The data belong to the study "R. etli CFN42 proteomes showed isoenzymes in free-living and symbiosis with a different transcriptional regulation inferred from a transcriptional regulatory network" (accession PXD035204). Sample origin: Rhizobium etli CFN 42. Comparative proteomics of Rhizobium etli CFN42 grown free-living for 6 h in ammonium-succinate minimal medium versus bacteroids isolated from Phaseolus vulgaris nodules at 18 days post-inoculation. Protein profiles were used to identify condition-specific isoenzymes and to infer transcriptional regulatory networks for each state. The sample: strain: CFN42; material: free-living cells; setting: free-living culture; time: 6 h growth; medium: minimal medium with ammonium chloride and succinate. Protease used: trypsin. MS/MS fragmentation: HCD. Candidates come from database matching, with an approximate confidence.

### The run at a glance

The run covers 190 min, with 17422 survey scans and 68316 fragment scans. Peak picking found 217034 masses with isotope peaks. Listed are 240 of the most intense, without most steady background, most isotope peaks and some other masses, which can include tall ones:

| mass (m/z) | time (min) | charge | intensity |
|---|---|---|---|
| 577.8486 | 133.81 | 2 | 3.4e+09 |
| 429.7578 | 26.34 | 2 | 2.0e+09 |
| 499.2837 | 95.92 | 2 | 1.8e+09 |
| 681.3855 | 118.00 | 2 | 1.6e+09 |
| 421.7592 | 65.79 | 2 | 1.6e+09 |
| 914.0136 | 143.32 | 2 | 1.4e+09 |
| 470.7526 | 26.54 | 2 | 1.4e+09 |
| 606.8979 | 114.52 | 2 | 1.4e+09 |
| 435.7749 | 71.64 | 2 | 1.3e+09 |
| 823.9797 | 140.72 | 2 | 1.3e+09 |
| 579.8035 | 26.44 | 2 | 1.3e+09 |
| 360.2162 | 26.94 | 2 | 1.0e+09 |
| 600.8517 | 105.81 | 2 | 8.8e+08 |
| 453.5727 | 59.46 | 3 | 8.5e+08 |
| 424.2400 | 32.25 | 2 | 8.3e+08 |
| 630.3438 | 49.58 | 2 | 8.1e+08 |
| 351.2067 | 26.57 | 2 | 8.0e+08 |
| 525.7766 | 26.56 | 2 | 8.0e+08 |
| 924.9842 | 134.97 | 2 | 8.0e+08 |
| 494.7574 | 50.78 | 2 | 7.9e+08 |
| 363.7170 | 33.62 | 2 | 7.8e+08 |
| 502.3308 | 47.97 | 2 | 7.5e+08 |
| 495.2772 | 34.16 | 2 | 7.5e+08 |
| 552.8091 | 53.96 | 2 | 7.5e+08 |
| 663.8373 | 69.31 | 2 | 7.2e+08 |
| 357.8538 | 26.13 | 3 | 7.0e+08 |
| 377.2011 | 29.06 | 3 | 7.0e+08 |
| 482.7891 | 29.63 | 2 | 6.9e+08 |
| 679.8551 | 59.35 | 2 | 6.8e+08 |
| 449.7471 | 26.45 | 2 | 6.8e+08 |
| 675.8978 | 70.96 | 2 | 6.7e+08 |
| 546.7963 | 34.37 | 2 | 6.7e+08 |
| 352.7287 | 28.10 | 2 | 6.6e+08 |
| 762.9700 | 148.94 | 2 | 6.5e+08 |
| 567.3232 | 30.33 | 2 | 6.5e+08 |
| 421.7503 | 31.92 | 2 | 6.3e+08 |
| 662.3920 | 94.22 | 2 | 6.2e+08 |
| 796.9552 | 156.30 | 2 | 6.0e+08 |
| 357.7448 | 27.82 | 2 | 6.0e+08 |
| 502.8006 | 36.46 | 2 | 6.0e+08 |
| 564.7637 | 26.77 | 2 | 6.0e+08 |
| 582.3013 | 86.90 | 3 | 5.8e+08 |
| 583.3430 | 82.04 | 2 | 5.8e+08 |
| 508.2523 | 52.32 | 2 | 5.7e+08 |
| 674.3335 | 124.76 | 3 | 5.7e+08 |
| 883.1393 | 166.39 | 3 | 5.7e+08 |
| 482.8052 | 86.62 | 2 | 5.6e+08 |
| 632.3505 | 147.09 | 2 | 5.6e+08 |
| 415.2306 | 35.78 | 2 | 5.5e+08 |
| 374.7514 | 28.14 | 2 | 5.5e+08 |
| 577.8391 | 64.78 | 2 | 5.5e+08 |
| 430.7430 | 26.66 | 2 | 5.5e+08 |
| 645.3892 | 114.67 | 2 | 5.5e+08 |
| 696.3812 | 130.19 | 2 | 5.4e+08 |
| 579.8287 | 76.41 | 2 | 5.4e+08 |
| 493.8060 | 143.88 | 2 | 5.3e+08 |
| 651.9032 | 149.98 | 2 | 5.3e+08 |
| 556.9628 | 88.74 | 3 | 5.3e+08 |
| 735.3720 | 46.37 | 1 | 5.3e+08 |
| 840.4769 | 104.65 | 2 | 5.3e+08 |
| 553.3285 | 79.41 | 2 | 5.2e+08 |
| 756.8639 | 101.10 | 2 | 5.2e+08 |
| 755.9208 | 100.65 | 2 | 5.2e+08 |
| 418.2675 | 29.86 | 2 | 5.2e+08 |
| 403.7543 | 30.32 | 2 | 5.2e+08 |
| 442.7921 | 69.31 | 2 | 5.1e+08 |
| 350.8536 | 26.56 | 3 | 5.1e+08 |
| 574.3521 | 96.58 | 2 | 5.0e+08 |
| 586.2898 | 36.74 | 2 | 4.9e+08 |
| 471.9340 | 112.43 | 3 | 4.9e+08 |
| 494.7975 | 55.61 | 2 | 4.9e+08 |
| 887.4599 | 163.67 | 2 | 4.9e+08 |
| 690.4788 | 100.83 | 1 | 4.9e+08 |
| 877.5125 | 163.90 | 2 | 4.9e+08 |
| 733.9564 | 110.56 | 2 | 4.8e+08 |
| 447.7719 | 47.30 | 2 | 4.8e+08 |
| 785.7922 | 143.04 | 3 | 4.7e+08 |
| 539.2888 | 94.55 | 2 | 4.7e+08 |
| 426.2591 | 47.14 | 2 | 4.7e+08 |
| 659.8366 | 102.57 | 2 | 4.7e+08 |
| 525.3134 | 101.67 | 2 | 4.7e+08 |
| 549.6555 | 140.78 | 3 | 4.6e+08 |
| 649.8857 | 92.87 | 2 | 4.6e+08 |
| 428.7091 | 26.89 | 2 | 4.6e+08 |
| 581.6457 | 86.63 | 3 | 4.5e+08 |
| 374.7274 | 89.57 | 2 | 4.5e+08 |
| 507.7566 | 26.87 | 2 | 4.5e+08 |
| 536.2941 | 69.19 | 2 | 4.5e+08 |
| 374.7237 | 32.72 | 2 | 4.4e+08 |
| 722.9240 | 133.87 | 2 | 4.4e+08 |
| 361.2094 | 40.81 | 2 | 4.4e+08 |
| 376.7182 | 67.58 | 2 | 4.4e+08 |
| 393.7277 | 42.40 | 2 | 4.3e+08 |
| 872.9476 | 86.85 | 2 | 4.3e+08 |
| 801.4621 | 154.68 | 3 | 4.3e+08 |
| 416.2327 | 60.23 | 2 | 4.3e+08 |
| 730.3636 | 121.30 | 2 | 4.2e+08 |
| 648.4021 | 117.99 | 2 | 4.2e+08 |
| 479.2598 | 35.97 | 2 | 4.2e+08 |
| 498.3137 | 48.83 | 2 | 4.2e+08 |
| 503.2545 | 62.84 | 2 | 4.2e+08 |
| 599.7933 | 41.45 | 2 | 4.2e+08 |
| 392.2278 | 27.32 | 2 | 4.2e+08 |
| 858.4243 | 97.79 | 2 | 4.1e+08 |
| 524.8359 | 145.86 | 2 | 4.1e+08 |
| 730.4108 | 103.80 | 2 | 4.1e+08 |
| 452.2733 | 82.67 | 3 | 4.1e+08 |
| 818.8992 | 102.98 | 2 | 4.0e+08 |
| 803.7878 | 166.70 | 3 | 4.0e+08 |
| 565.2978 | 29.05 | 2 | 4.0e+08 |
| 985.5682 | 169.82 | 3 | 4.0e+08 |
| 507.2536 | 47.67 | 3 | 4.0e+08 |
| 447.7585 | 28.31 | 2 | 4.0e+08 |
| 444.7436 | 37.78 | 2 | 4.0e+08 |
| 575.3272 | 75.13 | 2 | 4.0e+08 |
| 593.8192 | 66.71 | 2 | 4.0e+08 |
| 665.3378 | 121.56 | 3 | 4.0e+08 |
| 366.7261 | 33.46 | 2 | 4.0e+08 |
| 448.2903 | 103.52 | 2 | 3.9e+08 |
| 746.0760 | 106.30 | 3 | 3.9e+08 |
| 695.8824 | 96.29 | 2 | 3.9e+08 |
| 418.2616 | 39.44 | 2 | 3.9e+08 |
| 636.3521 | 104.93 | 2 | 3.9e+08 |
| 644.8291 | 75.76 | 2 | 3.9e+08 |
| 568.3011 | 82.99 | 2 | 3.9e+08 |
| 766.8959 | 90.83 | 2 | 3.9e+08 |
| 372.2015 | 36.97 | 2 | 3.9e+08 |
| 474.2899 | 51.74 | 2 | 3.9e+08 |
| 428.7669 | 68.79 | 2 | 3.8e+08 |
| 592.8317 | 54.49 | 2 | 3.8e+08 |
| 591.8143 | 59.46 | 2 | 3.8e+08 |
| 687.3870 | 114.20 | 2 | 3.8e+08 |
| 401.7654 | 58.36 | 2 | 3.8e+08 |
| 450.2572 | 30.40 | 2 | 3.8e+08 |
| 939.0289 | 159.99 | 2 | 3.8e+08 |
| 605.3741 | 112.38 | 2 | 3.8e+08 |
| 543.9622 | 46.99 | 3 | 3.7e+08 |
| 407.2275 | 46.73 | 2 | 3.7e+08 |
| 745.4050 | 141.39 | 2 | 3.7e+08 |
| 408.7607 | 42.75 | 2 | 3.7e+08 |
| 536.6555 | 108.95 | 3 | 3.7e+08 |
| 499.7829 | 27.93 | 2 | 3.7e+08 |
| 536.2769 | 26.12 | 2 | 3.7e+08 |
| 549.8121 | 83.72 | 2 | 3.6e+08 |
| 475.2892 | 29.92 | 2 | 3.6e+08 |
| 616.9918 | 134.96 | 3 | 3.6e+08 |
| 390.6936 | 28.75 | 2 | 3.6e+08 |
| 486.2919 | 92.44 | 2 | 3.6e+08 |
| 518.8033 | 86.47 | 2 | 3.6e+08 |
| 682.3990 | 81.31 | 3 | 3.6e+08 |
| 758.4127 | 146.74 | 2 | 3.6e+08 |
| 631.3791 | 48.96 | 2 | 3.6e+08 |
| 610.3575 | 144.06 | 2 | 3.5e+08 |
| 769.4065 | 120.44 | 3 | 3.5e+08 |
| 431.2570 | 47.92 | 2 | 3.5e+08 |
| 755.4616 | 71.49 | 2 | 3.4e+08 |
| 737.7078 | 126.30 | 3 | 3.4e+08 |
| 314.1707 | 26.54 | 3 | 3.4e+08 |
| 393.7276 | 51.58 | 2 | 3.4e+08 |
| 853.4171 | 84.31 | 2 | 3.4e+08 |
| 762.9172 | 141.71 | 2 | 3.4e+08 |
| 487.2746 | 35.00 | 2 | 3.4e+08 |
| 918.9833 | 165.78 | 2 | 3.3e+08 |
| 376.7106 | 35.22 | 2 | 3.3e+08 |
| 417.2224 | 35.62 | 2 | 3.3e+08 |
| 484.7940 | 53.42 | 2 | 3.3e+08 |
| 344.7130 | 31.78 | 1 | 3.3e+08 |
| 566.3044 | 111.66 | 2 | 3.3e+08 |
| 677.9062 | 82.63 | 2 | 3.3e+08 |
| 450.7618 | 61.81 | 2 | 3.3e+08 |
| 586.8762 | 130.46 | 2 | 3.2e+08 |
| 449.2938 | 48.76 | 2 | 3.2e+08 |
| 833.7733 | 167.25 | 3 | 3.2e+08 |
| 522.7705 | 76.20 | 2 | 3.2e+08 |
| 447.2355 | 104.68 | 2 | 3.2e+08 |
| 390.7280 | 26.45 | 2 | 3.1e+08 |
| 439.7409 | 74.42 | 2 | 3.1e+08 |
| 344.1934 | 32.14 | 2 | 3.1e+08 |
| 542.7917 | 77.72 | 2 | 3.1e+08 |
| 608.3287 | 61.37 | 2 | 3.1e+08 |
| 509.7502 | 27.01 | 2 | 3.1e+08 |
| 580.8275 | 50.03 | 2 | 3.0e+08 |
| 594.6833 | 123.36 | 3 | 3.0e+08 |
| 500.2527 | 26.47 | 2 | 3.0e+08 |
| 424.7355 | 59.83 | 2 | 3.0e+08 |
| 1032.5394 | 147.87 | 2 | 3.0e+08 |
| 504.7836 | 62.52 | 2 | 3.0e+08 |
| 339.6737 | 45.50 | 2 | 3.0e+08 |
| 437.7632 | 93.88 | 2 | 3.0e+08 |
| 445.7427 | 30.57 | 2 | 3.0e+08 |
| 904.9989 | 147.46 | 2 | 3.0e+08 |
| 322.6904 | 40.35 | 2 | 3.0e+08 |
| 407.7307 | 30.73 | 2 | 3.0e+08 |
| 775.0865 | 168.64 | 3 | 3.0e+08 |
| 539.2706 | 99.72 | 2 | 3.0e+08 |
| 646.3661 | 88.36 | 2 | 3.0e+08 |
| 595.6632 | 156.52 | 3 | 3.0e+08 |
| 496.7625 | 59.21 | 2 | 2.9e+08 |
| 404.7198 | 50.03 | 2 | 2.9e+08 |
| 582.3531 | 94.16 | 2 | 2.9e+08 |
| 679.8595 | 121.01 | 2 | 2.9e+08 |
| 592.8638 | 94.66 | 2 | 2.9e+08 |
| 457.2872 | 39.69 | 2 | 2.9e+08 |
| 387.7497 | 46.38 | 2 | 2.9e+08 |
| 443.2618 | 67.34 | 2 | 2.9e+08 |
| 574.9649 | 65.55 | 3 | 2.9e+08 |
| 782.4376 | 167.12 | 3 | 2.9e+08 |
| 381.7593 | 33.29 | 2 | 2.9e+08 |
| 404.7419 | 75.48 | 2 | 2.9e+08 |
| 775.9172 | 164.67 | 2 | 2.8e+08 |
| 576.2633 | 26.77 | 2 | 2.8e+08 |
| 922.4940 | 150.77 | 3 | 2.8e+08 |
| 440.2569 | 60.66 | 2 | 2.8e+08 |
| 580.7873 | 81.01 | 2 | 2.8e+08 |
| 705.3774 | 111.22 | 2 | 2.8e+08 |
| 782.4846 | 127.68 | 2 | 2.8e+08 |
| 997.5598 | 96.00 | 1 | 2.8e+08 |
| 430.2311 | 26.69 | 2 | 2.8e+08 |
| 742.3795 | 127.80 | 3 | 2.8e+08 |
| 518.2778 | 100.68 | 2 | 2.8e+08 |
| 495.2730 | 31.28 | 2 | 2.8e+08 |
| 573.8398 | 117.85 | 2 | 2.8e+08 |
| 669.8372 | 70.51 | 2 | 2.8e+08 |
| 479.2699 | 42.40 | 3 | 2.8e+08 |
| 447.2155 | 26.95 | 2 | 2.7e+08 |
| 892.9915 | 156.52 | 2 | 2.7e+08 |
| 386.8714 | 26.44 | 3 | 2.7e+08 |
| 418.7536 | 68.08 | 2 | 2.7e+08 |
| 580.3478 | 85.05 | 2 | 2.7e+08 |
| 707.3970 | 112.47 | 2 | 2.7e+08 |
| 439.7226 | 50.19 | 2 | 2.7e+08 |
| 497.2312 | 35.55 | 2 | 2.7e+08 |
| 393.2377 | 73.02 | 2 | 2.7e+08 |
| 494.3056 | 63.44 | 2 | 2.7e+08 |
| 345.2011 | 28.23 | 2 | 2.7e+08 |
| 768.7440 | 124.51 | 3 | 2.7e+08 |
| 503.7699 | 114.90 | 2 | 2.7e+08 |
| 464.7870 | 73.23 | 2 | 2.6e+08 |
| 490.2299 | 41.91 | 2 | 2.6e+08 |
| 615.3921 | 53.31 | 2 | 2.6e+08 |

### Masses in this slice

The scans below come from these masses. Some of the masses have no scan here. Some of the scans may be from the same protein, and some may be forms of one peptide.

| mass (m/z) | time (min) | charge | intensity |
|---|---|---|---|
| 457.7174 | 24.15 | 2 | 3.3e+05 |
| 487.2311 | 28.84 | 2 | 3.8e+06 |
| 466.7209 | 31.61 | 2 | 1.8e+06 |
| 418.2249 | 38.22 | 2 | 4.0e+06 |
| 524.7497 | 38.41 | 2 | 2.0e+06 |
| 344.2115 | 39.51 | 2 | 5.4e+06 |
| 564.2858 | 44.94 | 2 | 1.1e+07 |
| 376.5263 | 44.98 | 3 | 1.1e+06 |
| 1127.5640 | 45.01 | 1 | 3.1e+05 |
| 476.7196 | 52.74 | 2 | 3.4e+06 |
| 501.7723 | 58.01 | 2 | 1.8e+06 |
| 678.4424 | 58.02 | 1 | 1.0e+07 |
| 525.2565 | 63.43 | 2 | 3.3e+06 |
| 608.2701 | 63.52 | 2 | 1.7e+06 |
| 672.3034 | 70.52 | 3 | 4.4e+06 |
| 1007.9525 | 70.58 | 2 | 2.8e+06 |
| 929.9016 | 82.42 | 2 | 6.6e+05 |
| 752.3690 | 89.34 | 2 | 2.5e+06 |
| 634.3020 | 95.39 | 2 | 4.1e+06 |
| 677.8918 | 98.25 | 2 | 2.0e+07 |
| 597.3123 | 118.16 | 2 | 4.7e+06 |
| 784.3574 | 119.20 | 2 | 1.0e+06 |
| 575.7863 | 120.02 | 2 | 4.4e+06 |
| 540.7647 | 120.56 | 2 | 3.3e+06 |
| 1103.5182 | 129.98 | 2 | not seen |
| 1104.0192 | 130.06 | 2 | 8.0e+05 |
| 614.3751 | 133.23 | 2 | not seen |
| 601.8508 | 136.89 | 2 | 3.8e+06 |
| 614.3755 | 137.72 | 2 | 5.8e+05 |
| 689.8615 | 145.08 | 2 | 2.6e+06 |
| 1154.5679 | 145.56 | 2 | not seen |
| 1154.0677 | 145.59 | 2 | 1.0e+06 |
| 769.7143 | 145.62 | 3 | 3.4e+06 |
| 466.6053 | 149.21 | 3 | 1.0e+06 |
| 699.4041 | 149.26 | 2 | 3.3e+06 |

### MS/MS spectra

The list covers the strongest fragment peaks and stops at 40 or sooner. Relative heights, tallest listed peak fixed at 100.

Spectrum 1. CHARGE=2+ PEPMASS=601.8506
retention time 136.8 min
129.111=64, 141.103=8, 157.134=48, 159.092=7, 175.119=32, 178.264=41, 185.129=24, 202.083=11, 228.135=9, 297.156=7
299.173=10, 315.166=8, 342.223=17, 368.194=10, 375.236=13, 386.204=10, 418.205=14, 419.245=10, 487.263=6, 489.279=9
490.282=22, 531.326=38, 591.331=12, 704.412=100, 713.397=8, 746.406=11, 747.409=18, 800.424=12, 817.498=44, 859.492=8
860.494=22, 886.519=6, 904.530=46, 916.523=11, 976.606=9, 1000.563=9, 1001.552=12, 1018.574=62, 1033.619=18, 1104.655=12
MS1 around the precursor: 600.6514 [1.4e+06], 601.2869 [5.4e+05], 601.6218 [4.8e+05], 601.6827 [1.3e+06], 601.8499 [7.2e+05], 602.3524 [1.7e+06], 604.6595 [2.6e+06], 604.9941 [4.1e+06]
Potential peptides:
  ALNSLTLAMIR (0.99)
Labelled peaks:
y6: 704.412
y9: 1018.574
a2: 157.134
y8: 904.530
y7: 817.498
y1: 175.119
b2: 185.129
y4: 490.282
y9-NH3: 1001.552
int(NS): 202.083
b4-H2O: 368.194
b3: 299.173
b4: 386.204
y3: 419.245
int(LN): 228.135
y9-H2O: 1000.563
int(LNS): 315.166
int(LNS-H2O): 297.156
y8-H2O: 886.519

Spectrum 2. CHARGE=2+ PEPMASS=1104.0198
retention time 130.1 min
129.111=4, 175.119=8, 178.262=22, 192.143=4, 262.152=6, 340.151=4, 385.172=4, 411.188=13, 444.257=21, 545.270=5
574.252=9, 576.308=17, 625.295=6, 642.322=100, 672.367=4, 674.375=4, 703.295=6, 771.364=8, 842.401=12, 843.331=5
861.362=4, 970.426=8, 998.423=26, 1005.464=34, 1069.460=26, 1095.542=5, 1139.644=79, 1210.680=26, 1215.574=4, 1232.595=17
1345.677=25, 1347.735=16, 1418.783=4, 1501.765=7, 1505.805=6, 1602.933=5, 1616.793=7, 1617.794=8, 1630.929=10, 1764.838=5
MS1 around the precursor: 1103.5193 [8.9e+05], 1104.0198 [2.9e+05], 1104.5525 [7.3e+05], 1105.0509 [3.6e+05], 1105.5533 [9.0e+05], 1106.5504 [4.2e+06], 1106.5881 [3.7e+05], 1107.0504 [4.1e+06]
Potential peptides:
  GSSSGDVDGVLQVYAEPPGESR isolated at M+1 (0.99)
Labelled peaks:
y6: 642.322
y9: 1005.464
y12: 1345.677
y11: 1232.595
y8: 842.401
y7: 771.364
y15 13C: 1617.794
y1: 175.119
y15: 1616.793
y14: 1501.765
y2: 262.152
y6-NH3: 625.295
y5: 545.270
b10: 861.362
y11-NH3: 1215.574

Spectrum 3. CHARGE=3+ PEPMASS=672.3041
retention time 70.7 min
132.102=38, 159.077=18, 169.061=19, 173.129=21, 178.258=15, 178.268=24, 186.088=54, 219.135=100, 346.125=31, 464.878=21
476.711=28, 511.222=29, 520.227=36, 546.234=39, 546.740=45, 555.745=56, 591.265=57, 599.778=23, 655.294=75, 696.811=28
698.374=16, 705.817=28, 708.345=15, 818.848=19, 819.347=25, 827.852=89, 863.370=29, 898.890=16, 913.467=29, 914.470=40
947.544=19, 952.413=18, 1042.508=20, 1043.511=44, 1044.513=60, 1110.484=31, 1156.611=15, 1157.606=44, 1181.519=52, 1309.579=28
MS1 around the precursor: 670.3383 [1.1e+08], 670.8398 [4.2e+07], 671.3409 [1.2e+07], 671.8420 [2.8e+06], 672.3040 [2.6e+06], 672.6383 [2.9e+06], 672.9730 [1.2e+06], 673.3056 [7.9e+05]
Potential peptides:
  RLDHADEDSAAQTEDAASL (0.99)
Labelled peaks:
y2: 219.135
b15²⁺: 827.852
b12²⁺: 655.294
b11²⁺: 591.265
b10²⁺: 555.745
b11: 1181.519
b10-H2O²⁺: 546.740
y1: 132.102
b9²⁺: 520.227
int(TED): 346.125
b10: 1110.484
b16²⁺: 863.370
b9-H2O²⁺: 511.222
b13-H2O²⁺: 696.811
b8²⁺: 476.711
b12: 1309.579
b13²⁺: 705.817
b15-NH3²⁺: 819.347
b15-H2O²⁺: 818.848
int(SA): 159.077
b8: 952.413
b17²⁺: 898.890
b6: 708.345

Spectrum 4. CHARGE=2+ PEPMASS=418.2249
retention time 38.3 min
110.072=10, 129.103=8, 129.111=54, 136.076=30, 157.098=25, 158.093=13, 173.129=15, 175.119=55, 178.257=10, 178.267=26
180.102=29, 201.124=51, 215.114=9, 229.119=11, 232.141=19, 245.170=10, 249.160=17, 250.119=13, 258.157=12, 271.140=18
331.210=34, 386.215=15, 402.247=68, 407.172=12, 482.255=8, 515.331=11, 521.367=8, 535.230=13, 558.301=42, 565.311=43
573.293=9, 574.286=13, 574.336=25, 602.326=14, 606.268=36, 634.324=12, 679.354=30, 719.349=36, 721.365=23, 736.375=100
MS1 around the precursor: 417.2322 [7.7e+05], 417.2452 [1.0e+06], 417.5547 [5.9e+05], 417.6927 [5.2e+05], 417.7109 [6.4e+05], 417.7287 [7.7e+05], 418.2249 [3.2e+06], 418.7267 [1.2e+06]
Potential peptides:
  VGNYAVGR (0.99)
Labelled peaks:
y7: 736.375
y4: 402.247
y1: 175.119
y5: 565.311
y7-NH3: 719.349
y3: 331.210
imm Y: 136.076
y6: 679.354
b2: 157.098
y2: 232.141
b3: 271.140
y1-NH3: 158.093
y2-NH3: 215.114
a2: 129.103

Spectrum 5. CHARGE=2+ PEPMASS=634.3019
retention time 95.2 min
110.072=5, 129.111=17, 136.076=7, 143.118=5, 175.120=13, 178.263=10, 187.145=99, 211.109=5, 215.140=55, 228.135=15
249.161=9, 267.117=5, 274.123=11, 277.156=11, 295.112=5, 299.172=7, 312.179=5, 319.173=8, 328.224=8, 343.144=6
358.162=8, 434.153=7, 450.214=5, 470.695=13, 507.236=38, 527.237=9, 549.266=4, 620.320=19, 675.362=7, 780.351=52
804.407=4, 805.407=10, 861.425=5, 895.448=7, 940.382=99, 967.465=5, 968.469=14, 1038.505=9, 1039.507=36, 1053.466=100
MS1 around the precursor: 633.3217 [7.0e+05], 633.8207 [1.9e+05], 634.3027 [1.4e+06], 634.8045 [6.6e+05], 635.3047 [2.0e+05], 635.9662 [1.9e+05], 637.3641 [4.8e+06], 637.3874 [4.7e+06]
Potential peptides:
  TIIC[Carbamidomethyl]C[Carbamidomethyl]IGMGSR (0.99)
Labelled peaks:
y9: 1053.466
a2: 187.145
y8: 940.382
b2: 215.140
y7: 780.351
y5: 507.236
y6: 620.320
y8²⁺: 470.695
y1: 175.120
int(IC[Carbamidomethyl]): 274.123
y9²⁺: 527.237
y3: 319.173
b3: 328.224
int(IC[Carbamidomethyl]C[Carbamidomethyl]): 434.153
y4: 450.214
Probable second peptide in the scan: VQAYEGVC[Carbamidomethyl]IAR (2+), giving b2 228.135, b3 299.172, y6 675.362, y7 804.407, y8 967.465, y9 1038.505

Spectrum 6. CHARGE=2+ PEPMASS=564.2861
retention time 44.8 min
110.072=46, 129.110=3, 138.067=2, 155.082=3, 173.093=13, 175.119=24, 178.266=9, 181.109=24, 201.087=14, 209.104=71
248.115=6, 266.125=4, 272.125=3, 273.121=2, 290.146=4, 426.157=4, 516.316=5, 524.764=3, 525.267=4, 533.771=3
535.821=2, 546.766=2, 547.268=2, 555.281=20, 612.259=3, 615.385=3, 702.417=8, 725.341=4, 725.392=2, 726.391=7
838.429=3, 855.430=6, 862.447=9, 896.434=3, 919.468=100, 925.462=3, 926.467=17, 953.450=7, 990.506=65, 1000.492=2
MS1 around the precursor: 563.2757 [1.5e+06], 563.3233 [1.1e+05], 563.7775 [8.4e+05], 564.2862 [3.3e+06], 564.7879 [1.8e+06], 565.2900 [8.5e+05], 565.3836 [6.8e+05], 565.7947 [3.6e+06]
Potential peptides:
  HAGC[Carbamidomethyl]SVLIDR (0.99)
Labelled peaks:
y8: 919.468
b2: 209.104
y9: 990.506
imm H: 110.072
y1: 175.119
a2: 181.109
prec-H2O²⁺: 555.281
y7: 862.447
y6: 702.417
b9: 953.450
b3-H2O: 248.115
y4: 516.316
b7: 725.341
y2: 290.146
b3: 266.125
b4: 426.157
b6: 612.259
y5: 615.385
a9: 925.462
b8: 838.429
y2-NH3: 273.121

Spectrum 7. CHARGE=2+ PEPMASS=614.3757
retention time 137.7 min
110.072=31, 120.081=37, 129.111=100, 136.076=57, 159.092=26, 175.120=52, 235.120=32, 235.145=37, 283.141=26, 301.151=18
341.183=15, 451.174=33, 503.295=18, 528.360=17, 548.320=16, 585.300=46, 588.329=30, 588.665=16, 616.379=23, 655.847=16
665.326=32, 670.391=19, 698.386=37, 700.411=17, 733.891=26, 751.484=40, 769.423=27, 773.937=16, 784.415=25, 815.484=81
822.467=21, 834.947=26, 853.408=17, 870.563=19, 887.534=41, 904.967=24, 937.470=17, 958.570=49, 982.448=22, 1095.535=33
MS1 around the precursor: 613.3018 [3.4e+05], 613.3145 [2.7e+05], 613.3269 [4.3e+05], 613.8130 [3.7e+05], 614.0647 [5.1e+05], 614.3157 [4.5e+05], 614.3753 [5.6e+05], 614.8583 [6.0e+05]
Potential peptides:
  IGVAASLLVSAAR (0.90)
Labelled peaks:
y1: 175.120
y10: 958.570
y9: 887.534
y6: 616.379
y5: 503.295

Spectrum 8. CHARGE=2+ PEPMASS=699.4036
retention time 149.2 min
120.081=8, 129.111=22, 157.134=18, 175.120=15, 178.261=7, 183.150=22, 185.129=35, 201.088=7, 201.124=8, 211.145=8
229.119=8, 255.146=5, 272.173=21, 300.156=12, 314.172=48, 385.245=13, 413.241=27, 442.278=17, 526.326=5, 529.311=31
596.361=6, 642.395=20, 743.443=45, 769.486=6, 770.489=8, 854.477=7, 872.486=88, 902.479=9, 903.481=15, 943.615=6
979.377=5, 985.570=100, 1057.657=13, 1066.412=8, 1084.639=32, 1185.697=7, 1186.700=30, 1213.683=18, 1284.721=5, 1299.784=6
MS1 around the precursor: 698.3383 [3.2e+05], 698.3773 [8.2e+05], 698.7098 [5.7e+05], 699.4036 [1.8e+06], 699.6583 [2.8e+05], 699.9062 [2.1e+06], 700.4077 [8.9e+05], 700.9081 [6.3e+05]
Potential peptides:
  LAEVIETLSGLPR (0.99)
Labelled peaks:
y9: 985.570
y8: 872.486
b3: 314.172
y7: 743.443
b2: 185.129
y10: 1084.639
y5: 529.311
b4: 413.241
int(LP-CO): 183.150
y2: 272.173
y6: 642.395
a2: 157.134
y11: 1213.683
y4: 442.278
y1: 175.120
a4: 385.245
int(AEV): 300.156
int(EV): 229.119
int(LP): 211.145
int(LS): 201.124
int(AE): 201.088
y8-H2O: 854.477
y2-NH3: 255.146
b5: 526.326
y12: 1284.721

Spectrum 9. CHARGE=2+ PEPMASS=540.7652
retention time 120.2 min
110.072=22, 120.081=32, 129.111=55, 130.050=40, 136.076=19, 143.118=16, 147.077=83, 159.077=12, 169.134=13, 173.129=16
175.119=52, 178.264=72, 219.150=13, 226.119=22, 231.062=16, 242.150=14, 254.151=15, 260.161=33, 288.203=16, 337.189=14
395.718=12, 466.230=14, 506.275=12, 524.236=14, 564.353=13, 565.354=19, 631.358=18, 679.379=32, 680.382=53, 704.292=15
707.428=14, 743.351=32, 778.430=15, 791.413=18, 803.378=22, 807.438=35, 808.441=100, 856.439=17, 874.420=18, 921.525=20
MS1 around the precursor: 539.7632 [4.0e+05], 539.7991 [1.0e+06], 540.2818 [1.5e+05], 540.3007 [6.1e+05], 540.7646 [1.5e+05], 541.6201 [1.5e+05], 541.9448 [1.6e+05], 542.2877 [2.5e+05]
Potential peptides:
  VFGDSDTVLQ (0.60)
  other (0.40)
Labelled peaks:
y1: 147.077
y1-NH3: 130.050
y2: 260.161
imm F: 120.081
b7-H2O: 704.292
y2-H2O: 242.150
a2: 219.150

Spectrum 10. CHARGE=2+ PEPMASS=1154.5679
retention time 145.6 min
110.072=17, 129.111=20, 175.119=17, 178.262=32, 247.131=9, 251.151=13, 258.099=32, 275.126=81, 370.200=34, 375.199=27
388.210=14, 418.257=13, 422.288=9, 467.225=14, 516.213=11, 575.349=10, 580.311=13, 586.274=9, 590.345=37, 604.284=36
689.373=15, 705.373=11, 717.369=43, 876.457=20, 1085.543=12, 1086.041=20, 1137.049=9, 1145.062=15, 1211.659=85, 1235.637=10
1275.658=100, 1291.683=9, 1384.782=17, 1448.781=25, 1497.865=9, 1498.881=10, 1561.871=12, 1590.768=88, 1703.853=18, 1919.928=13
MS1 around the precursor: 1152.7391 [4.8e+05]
Potential peptides:
  HHLTDIPEEFETAAIIDAER isolated at M+1 (0.90)
Labelled peaks:
y14: 1590.768
b2: 275.126
b6: 717.369
b5: 604.284
b3-H2O: 370.200
y3: 375.199
y19²⁺ 13C: 1086.041
y15: 1703.853
y1: 175.119
imm H: 110.072
prec-H2O²⁺: 1145.062
a6: 689.373
b3: 388.210
int(HLTD): 467.225
y17: 1919.928
int(HL): 251.151
y19²⁺: 1085.543
y11: 1235.637
a2: 247.131
b5-H2O: 586.274

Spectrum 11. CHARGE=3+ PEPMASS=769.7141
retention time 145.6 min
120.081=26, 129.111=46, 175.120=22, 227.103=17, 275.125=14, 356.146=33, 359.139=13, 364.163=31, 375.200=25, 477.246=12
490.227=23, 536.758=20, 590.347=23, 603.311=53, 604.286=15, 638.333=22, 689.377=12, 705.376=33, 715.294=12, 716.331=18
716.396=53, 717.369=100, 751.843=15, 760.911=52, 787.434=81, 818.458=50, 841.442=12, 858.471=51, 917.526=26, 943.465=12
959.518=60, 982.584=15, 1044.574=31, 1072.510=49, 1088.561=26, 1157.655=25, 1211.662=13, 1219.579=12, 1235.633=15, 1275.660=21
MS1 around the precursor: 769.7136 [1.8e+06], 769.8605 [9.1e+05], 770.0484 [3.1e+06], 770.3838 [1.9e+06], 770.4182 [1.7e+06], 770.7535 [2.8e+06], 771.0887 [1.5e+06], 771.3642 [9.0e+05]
Potential peptides:
  HHLTDIPEEFETAAIIDAER (0.99)
Labelled peaks:
b6: 717.369
y7: 787.434
y9: 959.518
y5: 603.311
y6: 716.396
y8: 858.471
b9: 1072.510
int(PEE): 356.146
imm F: 120.081
y10: 1088.561
y3: 375.200
y4: 490.227
y1: 175.120
b9²⁺: 536.758
b12-H2O²⁺: 716.331
int(PE): 227.103
b5: 604.286
y11: 1235.633
b2: 275.125
y8-NH3: 841.442
b8: 943.465
b10: 1219.579
a6: 689.377

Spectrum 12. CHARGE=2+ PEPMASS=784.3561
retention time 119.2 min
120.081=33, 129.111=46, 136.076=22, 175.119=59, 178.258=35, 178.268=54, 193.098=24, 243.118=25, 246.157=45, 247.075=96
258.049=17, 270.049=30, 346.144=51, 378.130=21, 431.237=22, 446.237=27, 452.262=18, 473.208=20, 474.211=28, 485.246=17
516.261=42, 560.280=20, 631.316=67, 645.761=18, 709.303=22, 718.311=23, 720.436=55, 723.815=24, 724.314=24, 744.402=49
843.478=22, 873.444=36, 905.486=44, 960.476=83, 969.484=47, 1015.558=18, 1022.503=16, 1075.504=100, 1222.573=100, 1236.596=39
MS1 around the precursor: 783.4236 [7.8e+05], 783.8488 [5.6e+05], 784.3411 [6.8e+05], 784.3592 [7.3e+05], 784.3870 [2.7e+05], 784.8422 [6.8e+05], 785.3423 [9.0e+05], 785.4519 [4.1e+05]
Potential peptides:
  MDVFDSEIAEQGAR (0.99)
Labelled peaks:
y10: 1075.504
y11: 1222.573
b2: 247.075
y9: 960.476
y6: 631.316
y1: 175.119
b3: 346.144
y7: 744.402
y2: 246.157
y8: 873.444
imm F: 120.081
y4: 431.237
y5: 560.280

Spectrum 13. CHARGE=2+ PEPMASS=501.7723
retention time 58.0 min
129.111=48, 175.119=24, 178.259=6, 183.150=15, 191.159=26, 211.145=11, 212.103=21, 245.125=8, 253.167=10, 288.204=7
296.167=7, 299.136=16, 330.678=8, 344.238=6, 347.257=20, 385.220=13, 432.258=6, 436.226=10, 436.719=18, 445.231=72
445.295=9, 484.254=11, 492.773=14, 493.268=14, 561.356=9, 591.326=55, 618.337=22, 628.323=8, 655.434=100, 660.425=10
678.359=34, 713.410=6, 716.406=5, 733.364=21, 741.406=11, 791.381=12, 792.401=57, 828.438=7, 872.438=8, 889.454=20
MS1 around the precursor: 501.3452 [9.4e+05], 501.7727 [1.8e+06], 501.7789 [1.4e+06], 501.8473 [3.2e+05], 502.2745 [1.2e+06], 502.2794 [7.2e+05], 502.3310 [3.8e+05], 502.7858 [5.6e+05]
Potential peptides:
  LPNSPGVYR (0.99)
Labelled peaks:
y8²⁺: 445.231
y7: 792.401
y5: 591.326
y6: 678.359
y1: 175.119
int(PN): 212.103
y8: 889.454
y8-NH3²⁺: 436.719
int(PNS): 299.136
a2: 183.150
prec-H2O²⁺: 492.773
b2: 211.145
y8-H2O²⁺: 436.226
y6-H2O²⁺: 330.678
y5²⁺: 296.167
Probable second peptide in the scan: LRDWGISR (2+), giving b3 385.220, y4 432.258, y5 618.337, b5 628.323, y6 733.364, b6 741.406, b7 828.438

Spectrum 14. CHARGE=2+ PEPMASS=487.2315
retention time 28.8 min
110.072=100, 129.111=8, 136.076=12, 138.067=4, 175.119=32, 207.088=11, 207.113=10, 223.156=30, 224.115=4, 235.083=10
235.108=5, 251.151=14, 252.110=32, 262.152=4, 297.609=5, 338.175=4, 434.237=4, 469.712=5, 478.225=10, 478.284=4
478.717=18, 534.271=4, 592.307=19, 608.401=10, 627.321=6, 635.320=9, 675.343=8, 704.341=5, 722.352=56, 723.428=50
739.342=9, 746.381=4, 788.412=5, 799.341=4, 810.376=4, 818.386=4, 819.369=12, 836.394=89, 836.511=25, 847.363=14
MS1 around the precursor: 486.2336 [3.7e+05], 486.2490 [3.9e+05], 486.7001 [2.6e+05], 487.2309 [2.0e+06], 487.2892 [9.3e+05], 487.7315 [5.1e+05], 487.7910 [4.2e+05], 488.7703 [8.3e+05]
Potential peptides:
  HNSTMIDR (0.99)
Labelled peaks:
imm H: 110.072
y7: 836.394
y6: 722.352
y1: 175.119
b2: 252.110
prec-NH3²⁺: 478.717
y7-NH3: 819.369
b2-NH3: 235.083
prec-H2O²⁺: 478.225
y5: 635.320
y6-H2O: 704.341
y4: 534.271
y7-H2O: 818.386
a2: 224.115
b7: 799.341
Probable second peptide in the scan: YAM[Oxidation]GTSTAR (2+), giving b2 235.108, y4 434.237, y6 592.307, y7 739.342, y8 810.376

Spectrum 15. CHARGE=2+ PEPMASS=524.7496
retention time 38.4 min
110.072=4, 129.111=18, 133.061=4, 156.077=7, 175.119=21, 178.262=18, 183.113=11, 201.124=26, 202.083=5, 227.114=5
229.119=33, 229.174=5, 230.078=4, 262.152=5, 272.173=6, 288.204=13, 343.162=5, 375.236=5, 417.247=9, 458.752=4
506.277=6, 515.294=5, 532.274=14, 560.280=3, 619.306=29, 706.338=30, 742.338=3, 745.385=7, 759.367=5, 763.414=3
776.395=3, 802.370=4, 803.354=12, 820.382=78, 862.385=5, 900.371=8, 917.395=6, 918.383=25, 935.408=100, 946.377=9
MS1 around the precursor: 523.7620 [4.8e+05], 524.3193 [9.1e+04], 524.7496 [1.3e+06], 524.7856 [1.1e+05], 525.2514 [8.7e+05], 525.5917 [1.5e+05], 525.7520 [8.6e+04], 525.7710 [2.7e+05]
Potential peptides:
  IDNSSDELR (0.99)
Labelled peaks:
y8: 935.408
y7: 820.382
b2: 229.119
y6: 706.338
y5: 619.306
a2: 201.124
y8-NH3: 918.383
y1: 175.119
y4: 532.274
y2: 288.204
y7-NH3: 803.354
y3: 417.247
y8-H2O: 917.395
int(NS): 202.083
b3: 343.162
int(DN): 230.078
y7-H2O: 802.370

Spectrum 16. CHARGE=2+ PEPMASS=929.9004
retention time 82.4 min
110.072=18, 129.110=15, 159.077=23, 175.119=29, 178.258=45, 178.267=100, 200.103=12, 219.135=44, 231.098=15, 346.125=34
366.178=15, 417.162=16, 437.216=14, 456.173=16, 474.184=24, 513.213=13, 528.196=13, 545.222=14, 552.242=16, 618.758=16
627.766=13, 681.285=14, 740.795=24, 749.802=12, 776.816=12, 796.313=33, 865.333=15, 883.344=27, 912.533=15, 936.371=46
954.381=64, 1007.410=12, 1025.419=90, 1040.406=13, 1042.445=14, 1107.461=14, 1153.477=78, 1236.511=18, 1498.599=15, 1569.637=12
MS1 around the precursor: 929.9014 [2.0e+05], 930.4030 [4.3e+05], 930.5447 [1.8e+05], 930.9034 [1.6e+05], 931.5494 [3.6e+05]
Against scan 3, the neutral mass is about 156.10 Da lighter. Recurring here: scan 3's y2. Shifted by that mass, divided by the ion's charge: scan 3's b6 to 552.242 (b5 here), b8 to 796.313 (b7 here), b10 to 954.381 (b9 here), b11 to 1025.419 (b10 here), b11²⁺ to 513.213 (b10²⁺ here).
Potential peptides:
  LDHADEDSAAQTEDAASL (0.99)
Labelled peaks:
b10: 1025.419
b11: 1153.477
b9: 954.381
b9-H2O: 936.371
y2: 219.135
int(TED): 346.125
b7: 796.313
b8: 883.344
b14-H2O²⁺: 740.795
int(QTED): 474.184
int(SA): 159.077
imm H: 110.072
b12-H2O: 1236.511
int(TEDA): 417.162
b12-H2O²⁺: 618.758
b5: 552.242
int(TE): 231.098
b14: 1498.599
b3: 366.178
b8-H2O: 865.333
b6: 681.285
b4: 437.216
b10²⁺: 513.213
b12²⁺: 627.766
int(AQ): 200.103
b15: 1569.637
b10-H2O: 1007.410
b14²⁺: 749.802

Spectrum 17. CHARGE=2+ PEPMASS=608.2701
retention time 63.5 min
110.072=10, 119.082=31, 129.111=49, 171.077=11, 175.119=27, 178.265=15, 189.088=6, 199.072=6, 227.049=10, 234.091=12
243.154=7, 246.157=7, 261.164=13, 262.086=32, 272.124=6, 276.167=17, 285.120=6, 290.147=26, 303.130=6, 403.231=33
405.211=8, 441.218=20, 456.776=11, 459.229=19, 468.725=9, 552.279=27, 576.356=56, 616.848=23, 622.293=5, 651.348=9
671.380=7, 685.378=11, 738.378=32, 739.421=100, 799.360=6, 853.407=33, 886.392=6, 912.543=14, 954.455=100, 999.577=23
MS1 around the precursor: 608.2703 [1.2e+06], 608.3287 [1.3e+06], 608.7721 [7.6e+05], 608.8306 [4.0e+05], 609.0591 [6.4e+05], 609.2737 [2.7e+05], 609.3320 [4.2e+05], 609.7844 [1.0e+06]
Potential peptides:
  TC[Carbamidomethyl]TDSVFETR (0.99)
Labelled peaks:
y8: 954.455
y7: 853.407
b2: 262.086
y6: 738.378
y1: 175.119
y4: 552.279
y2: 276.167
a2: 234.091
y8-H2O²⁺: 468.725
y5: 651.348
y3: 405.211

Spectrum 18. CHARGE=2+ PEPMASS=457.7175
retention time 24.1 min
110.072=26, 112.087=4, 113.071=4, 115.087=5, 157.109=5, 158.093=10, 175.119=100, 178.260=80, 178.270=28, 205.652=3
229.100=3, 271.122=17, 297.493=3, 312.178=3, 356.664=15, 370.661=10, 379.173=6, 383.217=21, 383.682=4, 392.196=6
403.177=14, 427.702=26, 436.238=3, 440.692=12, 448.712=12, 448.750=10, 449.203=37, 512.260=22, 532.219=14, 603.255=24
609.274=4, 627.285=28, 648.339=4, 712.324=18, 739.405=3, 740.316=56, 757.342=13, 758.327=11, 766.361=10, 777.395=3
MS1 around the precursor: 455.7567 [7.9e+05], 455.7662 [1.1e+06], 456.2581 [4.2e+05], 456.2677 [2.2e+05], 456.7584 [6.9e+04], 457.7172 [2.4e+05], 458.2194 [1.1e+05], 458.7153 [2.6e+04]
Potential peptides:
  MRDEAHR (0.99)
Labelled peaks:
y1: 175.119
b6: 740.316
prec-NH3²⁺: 449.203
y5: 627.285
imm H: 110.072
b5: 603.255
y4: 512.260
y3: 383.217
a6: 712.324
b2-NH3: 271.122
b4: 532.219
b3: 403.177
prec-H2O²⁺: 448.712
y1-NH3: 158.093
y6-NH3: 766.361
b6²⁺: 370.661
y6²⁺: 392.196
y1-H2O: 157.109
y5-H2O: 609.274
imm R-NH3: 112.087
y6-NH3²⁺: 383.682
y2: 312.178

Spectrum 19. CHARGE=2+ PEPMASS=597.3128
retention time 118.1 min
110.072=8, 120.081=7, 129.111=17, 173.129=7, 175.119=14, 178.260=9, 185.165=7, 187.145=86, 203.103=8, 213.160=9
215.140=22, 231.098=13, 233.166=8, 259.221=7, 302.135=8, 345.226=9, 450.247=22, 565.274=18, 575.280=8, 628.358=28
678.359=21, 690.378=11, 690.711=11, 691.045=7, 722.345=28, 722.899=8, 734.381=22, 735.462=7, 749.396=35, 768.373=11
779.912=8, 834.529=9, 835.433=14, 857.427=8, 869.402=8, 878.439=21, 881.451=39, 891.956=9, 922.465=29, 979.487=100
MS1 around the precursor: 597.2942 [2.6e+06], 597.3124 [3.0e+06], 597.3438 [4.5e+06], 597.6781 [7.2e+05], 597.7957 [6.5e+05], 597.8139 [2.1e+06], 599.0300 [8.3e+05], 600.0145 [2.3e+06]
Potential peptides:
  TITEALDGFAR (0.99)
Labelled peaks:
y9: 979.487
a2: 187.145
y7: 749.396
y4: 450.247
b2: 215.140
y6: 678.359
y8: 878.439
y5: 565.274
y1: 175.119
int(TE): 231.098
int(TEA): 302.135
int(TE-CO): 203.103
imm F: 120.081

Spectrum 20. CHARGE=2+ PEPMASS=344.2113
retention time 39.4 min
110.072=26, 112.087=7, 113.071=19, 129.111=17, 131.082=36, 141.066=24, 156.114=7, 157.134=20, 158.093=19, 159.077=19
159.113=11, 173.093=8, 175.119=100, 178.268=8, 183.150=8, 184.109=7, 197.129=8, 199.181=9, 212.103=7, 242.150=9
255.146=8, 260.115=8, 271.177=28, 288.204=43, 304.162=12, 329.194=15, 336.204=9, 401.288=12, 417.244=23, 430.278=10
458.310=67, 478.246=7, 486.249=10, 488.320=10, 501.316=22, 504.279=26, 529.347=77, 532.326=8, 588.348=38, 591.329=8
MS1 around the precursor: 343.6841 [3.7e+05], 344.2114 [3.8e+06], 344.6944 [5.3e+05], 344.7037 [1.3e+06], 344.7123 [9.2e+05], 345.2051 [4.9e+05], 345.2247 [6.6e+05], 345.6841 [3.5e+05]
Potential peptides:
  GTAGIIR (0.90)
Labelled peaks:
y1: 175.119
y5: 529.347
y4: 458.310
y2: 288.204
a2: 131.082
y2-NH3: 271.177
b2-H2O: 141.066
b2: 159.077
y1-NH3: 158.093
y3: 401.288
int(AGI): 242.150
int(TA): 173.093
b3-H2O: 212.103
imm R-NH3: 112.087

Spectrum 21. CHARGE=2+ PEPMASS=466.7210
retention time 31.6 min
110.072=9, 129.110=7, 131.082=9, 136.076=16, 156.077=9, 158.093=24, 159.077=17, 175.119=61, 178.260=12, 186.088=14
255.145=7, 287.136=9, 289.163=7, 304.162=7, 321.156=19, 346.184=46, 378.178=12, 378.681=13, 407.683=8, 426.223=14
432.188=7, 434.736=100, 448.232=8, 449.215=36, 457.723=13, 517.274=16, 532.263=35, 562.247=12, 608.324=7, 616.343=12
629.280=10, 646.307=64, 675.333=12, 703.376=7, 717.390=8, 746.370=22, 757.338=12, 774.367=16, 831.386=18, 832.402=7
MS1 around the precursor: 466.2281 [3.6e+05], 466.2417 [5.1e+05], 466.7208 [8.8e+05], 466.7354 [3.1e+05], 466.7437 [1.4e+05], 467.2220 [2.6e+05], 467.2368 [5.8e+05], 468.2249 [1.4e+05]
Potential peptides:
  TGQNWGNR (0.99)
Labelled peaks:
y5: 646.307
y1: 175.119
y3: 346.184
y4: 532.263
y1-NH3: 158.093
y7: 831.386
b2: 159.077
y6: 774.367
int(GQ): 186.088
y6-NH3: 757.338
y5-NH3: 629.280
a2: 131.082
b3: 287.136
y7-NH3²⁺: 407.683
y2: 289.163

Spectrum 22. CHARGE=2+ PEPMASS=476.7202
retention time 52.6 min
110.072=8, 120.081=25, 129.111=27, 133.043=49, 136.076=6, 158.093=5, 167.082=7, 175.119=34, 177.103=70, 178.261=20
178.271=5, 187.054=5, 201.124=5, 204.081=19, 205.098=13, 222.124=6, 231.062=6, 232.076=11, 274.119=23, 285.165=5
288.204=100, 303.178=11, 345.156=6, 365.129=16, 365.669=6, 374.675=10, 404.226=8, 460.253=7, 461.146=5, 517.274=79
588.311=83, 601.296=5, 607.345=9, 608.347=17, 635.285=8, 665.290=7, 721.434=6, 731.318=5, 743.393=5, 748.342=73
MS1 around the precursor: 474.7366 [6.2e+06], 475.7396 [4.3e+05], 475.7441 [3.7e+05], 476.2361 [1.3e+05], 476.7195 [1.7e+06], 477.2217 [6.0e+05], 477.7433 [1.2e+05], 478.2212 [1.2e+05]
Potential peptides:
  GFC[Carbamidomethyl]AGGDIR (0.99)
Labelled peaks:
y2: 288.204
y6: 588.311
y5: 517.274
y7: 748.342
a2: 177.103
imm C(cam): 133.043
y1: 175.119
imm F: 120.081
int(C[Carbamidomethyl]A-CO): 204.081
b3: 365.129
b2: 205.098
int(C[Carbamidomethyl]A): 232.076
y7²⁺: 374.675
y4: 460.253
y7-H2O²⁺: 365.669
y7-NH3: 731.318
y1-NH3: 158.093

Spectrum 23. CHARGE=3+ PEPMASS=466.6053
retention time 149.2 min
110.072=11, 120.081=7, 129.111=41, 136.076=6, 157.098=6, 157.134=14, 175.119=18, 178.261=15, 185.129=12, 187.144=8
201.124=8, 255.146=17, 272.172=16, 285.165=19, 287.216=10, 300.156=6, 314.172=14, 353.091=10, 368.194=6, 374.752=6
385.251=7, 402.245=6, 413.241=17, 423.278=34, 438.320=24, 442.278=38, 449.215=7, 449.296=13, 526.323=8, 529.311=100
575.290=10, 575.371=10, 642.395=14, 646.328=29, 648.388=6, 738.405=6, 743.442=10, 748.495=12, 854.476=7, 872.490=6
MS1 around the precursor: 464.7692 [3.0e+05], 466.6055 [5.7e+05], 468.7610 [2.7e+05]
The same neutral mass as scan 8, at another charge and at about the same time. Recurring here: that scan's b5, y1, y2, y4, y5, y6, y7 and y8.
Potential peptides:
  LAEVIETLSGLPR (0.99)
Labelled peaks:
y5: 529.311
y4: 442.278
y1: 175.119
y2-NH3: 255.146
b4: 413.241
y2: 272.172
b3: 314.172
a2: 157.134
y6: 642.395
b2: 185.129
y7: 743.442
int(LS): 201.124
b5: 526.323
y8-H2O: 854.476
int(AEV): 300.156
b7-H2O: 738.405
y8: 872.490

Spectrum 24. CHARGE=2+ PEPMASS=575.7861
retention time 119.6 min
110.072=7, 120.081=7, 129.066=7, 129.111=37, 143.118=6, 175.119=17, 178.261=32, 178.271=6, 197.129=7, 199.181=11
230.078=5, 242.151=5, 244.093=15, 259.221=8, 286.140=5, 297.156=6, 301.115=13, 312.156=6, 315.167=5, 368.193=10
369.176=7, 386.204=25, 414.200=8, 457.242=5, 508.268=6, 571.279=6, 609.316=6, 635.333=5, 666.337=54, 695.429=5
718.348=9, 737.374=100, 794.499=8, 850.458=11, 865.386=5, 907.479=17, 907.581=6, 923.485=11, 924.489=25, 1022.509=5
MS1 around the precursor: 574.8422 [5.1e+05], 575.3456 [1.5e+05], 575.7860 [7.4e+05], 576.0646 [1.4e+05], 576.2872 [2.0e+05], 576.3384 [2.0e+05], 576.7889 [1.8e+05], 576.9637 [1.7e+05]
Potential peptides:
  AGDGLAGTFWR (0.99)
Labelled peaks:
y6: 737.374
y5: 666.337
a5: 386.204
y1: 175.119
y8: 907.479
b3: 244.093
b4: 301.115
y7: 850.458
b5: 414.200
b2: 129.066
imm F: 120.081
y3: 508.268
y4: 609.316
int(GDG): 230.078
int(GLA): 242.151
y9: 1022.509
int(DGL): 286.140

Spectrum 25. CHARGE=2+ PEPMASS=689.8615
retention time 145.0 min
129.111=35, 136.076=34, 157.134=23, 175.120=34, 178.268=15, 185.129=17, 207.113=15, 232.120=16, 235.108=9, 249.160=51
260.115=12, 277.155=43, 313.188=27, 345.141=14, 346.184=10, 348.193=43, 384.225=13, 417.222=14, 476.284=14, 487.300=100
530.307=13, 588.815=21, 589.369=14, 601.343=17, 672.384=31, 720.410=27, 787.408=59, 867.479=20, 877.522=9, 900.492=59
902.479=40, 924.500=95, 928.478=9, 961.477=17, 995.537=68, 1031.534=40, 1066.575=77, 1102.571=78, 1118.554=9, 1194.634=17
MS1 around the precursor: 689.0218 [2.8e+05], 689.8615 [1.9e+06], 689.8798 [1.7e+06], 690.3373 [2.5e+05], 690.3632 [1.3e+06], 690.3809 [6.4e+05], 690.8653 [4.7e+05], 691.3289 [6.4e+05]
Potential peptides:
  YLAMLDAALAGNR (0.99)
Labelled peaks:
y11: 1102.571
y8: 787.408
y9: 900.492
a2: 249.160
b3: 348.193
b2: 277.155
y10: 1031.534
y1: 175.120
imm Y: 136.076
y7: 672.384
y6: 601.343
y4: 417.222
y5: 530.307
y3: 346.184
Probable second peptide in the scan: ALQAAGFMITSIR (2+), giving b2 185.129, b3 313.188, b4 384.225, y4 476.284, y5 589.369, y6 720.410, y7 867.479, y8 924.500, y9 995.537, y10 1066.575, y11 1194.634

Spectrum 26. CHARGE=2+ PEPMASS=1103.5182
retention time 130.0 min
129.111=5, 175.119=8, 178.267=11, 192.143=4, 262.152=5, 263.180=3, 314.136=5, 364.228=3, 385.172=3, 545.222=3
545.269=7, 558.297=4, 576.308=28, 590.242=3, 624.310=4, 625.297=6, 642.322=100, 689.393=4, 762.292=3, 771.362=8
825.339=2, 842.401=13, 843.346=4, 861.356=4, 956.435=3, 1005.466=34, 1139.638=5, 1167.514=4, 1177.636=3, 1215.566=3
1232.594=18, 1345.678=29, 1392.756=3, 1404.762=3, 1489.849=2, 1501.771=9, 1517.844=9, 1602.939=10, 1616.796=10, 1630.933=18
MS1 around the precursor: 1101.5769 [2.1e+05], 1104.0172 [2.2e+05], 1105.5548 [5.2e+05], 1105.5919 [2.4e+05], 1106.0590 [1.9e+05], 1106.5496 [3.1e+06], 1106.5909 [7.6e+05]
Potential peptides:
  GSSSGDVDGVLQVYAEPPGESR (0.99)
Labelled peaks:
y6: 642.322
y9: 1005.466
y12: 1345.678
y11: 1232.594
y8: 842.401
y15: 1616.796
y14: 1501.771
y7: 771.362
y1: 175.119
y5: 545.269
y6-NH3: 625.297
y2: 262.152
y6-H2O: 624.310
b10: 861.356
b10-H2O: 843.346
b9: 762.292
y11-NH3: 1215.566
b7: 590.242
b11-H2O: 956.435

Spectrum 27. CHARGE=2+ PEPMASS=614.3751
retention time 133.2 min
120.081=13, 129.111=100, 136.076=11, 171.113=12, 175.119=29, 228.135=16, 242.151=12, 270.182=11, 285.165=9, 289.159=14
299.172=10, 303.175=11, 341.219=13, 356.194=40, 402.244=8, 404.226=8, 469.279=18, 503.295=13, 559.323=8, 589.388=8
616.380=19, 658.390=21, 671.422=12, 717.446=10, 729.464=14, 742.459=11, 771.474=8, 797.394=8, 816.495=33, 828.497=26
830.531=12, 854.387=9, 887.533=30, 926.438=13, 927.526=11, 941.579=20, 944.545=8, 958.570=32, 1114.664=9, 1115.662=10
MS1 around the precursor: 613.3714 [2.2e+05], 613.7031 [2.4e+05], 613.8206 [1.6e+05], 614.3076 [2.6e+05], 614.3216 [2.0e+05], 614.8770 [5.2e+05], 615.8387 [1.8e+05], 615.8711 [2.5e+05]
Same precursor as scan 7, but 5 min earlier. Recurring here: scan 7's y1, y5, y6, y9 and y10.
Potential peptides:
  IGVAASLLVSAAR (0.99)
Labelled peaks:
y8: 816.495
y10: 958.570
y9: 887.533
y1: 175.119
y6: 616.380
int(GVA): 228.135
y7: 729.464
b4: 341.219
y5: 503.295
b2: 171.113
int(VAA): 242.151
b3: 270.182
int(GVAA): 299.172
y12 13C: 1115.662
y12: 1114.664
y4: 404.226

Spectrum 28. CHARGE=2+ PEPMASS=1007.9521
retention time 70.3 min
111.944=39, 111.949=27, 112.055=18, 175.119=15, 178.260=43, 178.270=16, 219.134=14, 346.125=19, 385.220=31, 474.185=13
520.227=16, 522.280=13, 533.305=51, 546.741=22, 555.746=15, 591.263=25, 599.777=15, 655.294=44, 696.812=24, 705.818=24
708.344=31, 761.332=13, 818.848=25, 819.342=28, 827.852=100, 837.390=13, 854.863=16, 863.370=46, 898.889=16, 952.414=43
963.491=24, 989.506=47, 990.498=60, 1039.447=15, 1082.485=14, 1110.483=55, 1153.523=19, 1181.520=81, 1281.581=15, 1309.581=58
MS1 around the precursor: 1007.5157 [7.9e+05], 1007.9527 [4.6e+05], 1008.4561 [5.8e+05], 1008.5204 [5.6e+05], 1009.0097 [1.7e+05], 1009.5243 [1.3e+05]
The same neutral mass as scan 3, in a different charge state and at about the same time. Shared peaks include scan 3's b11²⁺, b12, b12²⁺, b13²⁺, b15²⁺, b16²⁺, b17²⁺ and y2.
Potential peptides:
  RLDHADEDSAAQTEDAASL (0.99)
Labelled peaks:
b15²⁺: 827.852
b11: 1181.520
b12: 1309.581
b10: 1110.483
b16²⁺: 863.370
b12²⁺: 655.294
b8: 952.414
b3: 385.220
b6: 708.344
b15-NH3²⁺: 819.342
b11²⁺: 591.263
b15-H2O²⁺: 818.848
b13²⁺: 705.818
b13-H2O²⁺: 696.812
b10-H2O²⁺: 546.741
a11: 1153.523
int(TED): 346.125
b16-NH3²⁺: 854.863
b17²⁺: 898.889
b9²⁺: 520.227
b10²⁺: 555.746
b9: 1039.447
a12: 1281.581
a10: 1082.485
y2: 219.134
b7: 837.390
b14-H2O²⁺: 761.332
b4: 522.280
int(QTED): 474.185

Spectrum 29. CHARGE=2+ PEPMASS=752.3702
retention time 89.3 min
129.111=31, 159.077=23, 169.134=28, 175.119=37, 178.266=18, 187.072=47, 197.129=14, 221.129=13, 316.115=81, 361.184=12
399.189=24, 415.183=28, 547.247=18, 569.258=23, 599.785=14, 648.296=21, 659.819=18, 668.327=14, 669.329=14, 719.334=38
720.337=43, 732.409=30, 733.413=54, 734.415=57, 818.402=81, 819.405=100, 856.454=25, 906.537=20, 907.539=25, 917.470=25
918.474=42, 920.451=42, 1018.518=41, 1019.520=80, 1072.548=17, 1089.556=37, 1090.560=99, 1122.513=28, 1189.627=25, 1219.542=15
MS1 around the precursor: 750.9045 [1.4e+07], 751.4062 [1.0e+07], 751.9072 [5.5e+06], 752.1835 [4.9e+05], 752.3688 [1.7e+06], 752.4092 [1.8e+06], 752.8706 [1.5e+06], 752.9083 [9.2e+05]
Potential peptides:
  DAEVATVVATGEGER (0.99)
Labelled peaks:
b3: 316.115
y8: 818.402
b2: 187.072
y10: 1018.518
y7: 719.334
y11: 1089.556
y1: 175.119
b4: 415.183
y9: 917.470
a2: 159.077
b6-H2O: 569.258
y6: 648.296
y5: 547.247
b7-H2O: 668.327
y3: 361.184

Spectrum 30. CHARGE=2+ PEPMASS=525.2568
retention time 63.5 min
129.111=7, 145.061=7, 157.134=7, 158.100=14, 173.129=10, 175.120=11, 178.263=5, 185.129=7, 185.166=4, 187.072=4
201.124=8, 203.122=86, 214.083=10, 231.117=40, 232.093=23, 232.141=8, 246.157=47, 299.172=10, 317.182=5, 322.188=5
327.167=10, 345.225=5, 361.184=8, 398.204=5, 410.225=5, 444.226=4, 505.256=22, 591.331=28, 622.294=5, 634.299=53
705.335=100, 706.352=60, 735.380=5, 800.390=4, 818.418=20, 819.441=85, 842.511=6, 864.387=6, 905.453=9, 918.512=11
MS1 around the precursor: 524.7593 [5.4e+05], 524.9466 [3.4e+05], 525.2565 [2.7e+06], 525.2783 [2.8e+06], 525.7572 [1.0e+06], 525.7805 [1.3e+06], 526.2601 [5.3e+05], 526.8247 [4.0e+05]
Potential peptides:
  SGSLAEC[Carbamidomethyl]LGR (0.99)
Labelled peaks:
y6: 705.335
y5: 634.299
b3: 232.093
y4: 505.256
y7: 818.418
y1: 175.120
b3-H2O: 214.083
b4-H2O: 327.167
y8: 905.453
y2: 232.141
b2: 145.061
y3: 345.225
b5-H2O: 398.204
y8-H2O²⁺: 444.226

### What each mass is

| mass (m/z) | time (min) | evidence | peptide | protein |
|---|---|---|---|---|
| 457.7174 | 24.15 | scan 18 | MRDEAHR | uvrC |
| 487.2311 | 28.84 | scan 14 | HNSTMIDR | 3-hydroxyisobutyryl-CoA hydrolase (Q2KCP7) |
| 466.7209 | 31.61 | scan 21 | TGQNWGNR | uvrC |
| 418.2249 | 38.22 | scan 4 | VGNYAVGR | uvrC |
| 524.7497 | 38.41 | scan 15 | IDNSSDELR | Probable protein secretion protein, HlyD family (Q2K6F5) |
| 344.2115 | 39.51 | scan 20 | GTAGIIR | 3-hydroxyisobutyryl-CoA hydrolase (Q2KCP7) |
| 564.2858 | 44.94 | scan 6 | HAGC[Carbamidomethyl]SVLIDR | Universal stress protein (Q2K219) |
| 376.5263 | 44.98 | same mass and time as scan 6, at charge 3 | HAGC[Carbamidomethyl]SVLIDR | Universal stress protein (Q2K219) |
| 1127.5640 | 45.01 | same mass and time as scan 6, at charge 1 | HAGC[Carbamidomethyl]SVLIDR | Universal stress protein (Q2K219) |
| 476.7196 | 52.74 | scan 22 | GFC[Carbamidomethyl]AGGDIR | 3-hydroxyisobutyryl-CoA hydrolase (Q2KCP7) |
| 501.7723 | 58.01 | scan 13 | LPNSPGVYR | uvrC |
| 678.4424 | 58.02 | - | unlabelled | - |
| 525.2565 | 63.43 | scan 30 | SGSLAEC[Carbamidomethyl]LGR | 3-hydroxyisobutyryl-CoA hydrolase (Q2KCP7) |
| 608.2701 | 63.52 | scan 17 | TC[Carbamidomethyl]TDSVFETR | uvrC |
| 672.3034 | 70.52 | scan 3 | RLDHADEDSAAQTEDAASL | Universal stress protein (Q2K219) |
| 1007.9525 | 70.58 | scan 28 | RLDHADEDSAAQTEDAASL | Universal stress protein (Q2K219) |
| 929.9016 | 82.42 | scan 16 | LDHADEDSAAQTEDAASL | Universal stress protein (Q2K219) |
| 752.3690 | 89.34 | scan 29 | DAEVATVVATGEGER | 3-hydroxyisobutyryl-CoA hydrolase (Q2KCP7) |
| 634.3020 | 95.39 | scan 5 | TIIC[Carbamidomethyl]C[Carbamidomethyl]IGMGSR | Universal stress protein (Q2K219) |
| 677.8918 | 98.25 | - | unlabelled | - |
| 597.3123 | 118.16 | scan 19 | TITEALDGFAR | 3-hydroxyisobutyryl-CoA hydrolase (Q2KCP7) |
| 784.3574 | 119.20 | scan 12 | MDVFDSEIAEQGAR | Probable protein secretion protein, HlyD family (Q2K6F5) |
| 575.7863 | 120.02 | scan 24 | AGDGLAGTFWR | 3-hydroxyisobutyryl-CoA hydrolase (Q2KCP7) |
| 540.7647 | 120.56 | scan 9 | VFGDSDTVLQ (uncertain) | lonD, if the peptide is right |
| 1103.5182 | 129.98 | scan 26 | GSSSGDVDGVLQVYAEPPGESR | 3-hydroxyisobutyryl-CoA hydrolase (Q2KCP7) |
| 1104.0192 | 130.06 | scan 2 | GSSSGDVDGVLQVYAEPPGESR isolated at M+1 | 3-hydroxyisobutyryl-CoA hydrolase (Q2KCP7) |
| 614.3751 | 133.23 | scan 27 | IGVAASLLVSAAR | Universal stress protein (Q2K219) |
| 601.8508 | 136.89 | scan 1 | ALNSLTLAMIR | 3-hydroxyisobutyryl-CoA hydrolase (Q2KCP7) |
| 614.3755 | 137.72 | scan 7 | IGVAASLLVSAAR | Universal stress protein (Q2K219) |
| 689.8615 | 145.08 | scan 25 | YLAMLDAALAGNR | lonD |
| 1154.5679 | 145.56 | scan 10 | HHLTDIPEEFETAAIIDAER isolated at M+1 | Universal stress protein (Q2K219) |
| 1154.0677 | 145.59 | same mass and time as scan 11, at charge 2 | HHLTDIPEEFETAAIIDAER | Universal stress protein (Q2K219) |
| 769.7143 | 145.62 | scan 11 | HHLTDIPEEFETAAIIDAER | Universal stress protein (Q2K219) |
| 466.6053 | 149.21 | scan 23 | LAEVIETLSGLPR | 3-hydroxyisobutyryl-CoA hydrolase (Q2KCP7) |
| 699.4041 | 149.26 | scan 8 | LAEVIETLSGLPR | 3-hydroxyisobutyryl-CoA hydrolase (Q2KCP7) |

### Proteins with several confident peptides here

- Scans 1, 2, 8, 14, 19, 20, 22, 23, 24, 26, 29 and 30: 10 peptides of 3-hydroxyisobutyryl-CoA hydrolase (RHE_CH00571, Q2KCP7). These scans cover residues 12-18, 24-69, 77-87, 190-224, 227-234 and 284-293 of its 350 residues.
- Scans 3, 5, 6, 7, 10, 11, 16, 27 and 28: 6 peptides of Universal stress protein (RHE_PB00096, Q2K219). These scans cover residues 39-49, 81-100, 119-131 and 162-190 of its 190 residues.
- Scans 4, 13, 17, 18 and 21: 5 peptides of UvrABC system protein C (uvrC, Q2KA54). These scans cover residues 63-71, 92-99, 203-212, 323-330 and 598-604 of its 679 residues.
- Scans 12 and 15: 2 peptides of Probable protein secretion protein, HlyD family (RHE_CH02813, Q2K6F5). These scans cover residues 178-191 and 296-304 of its 401 residues.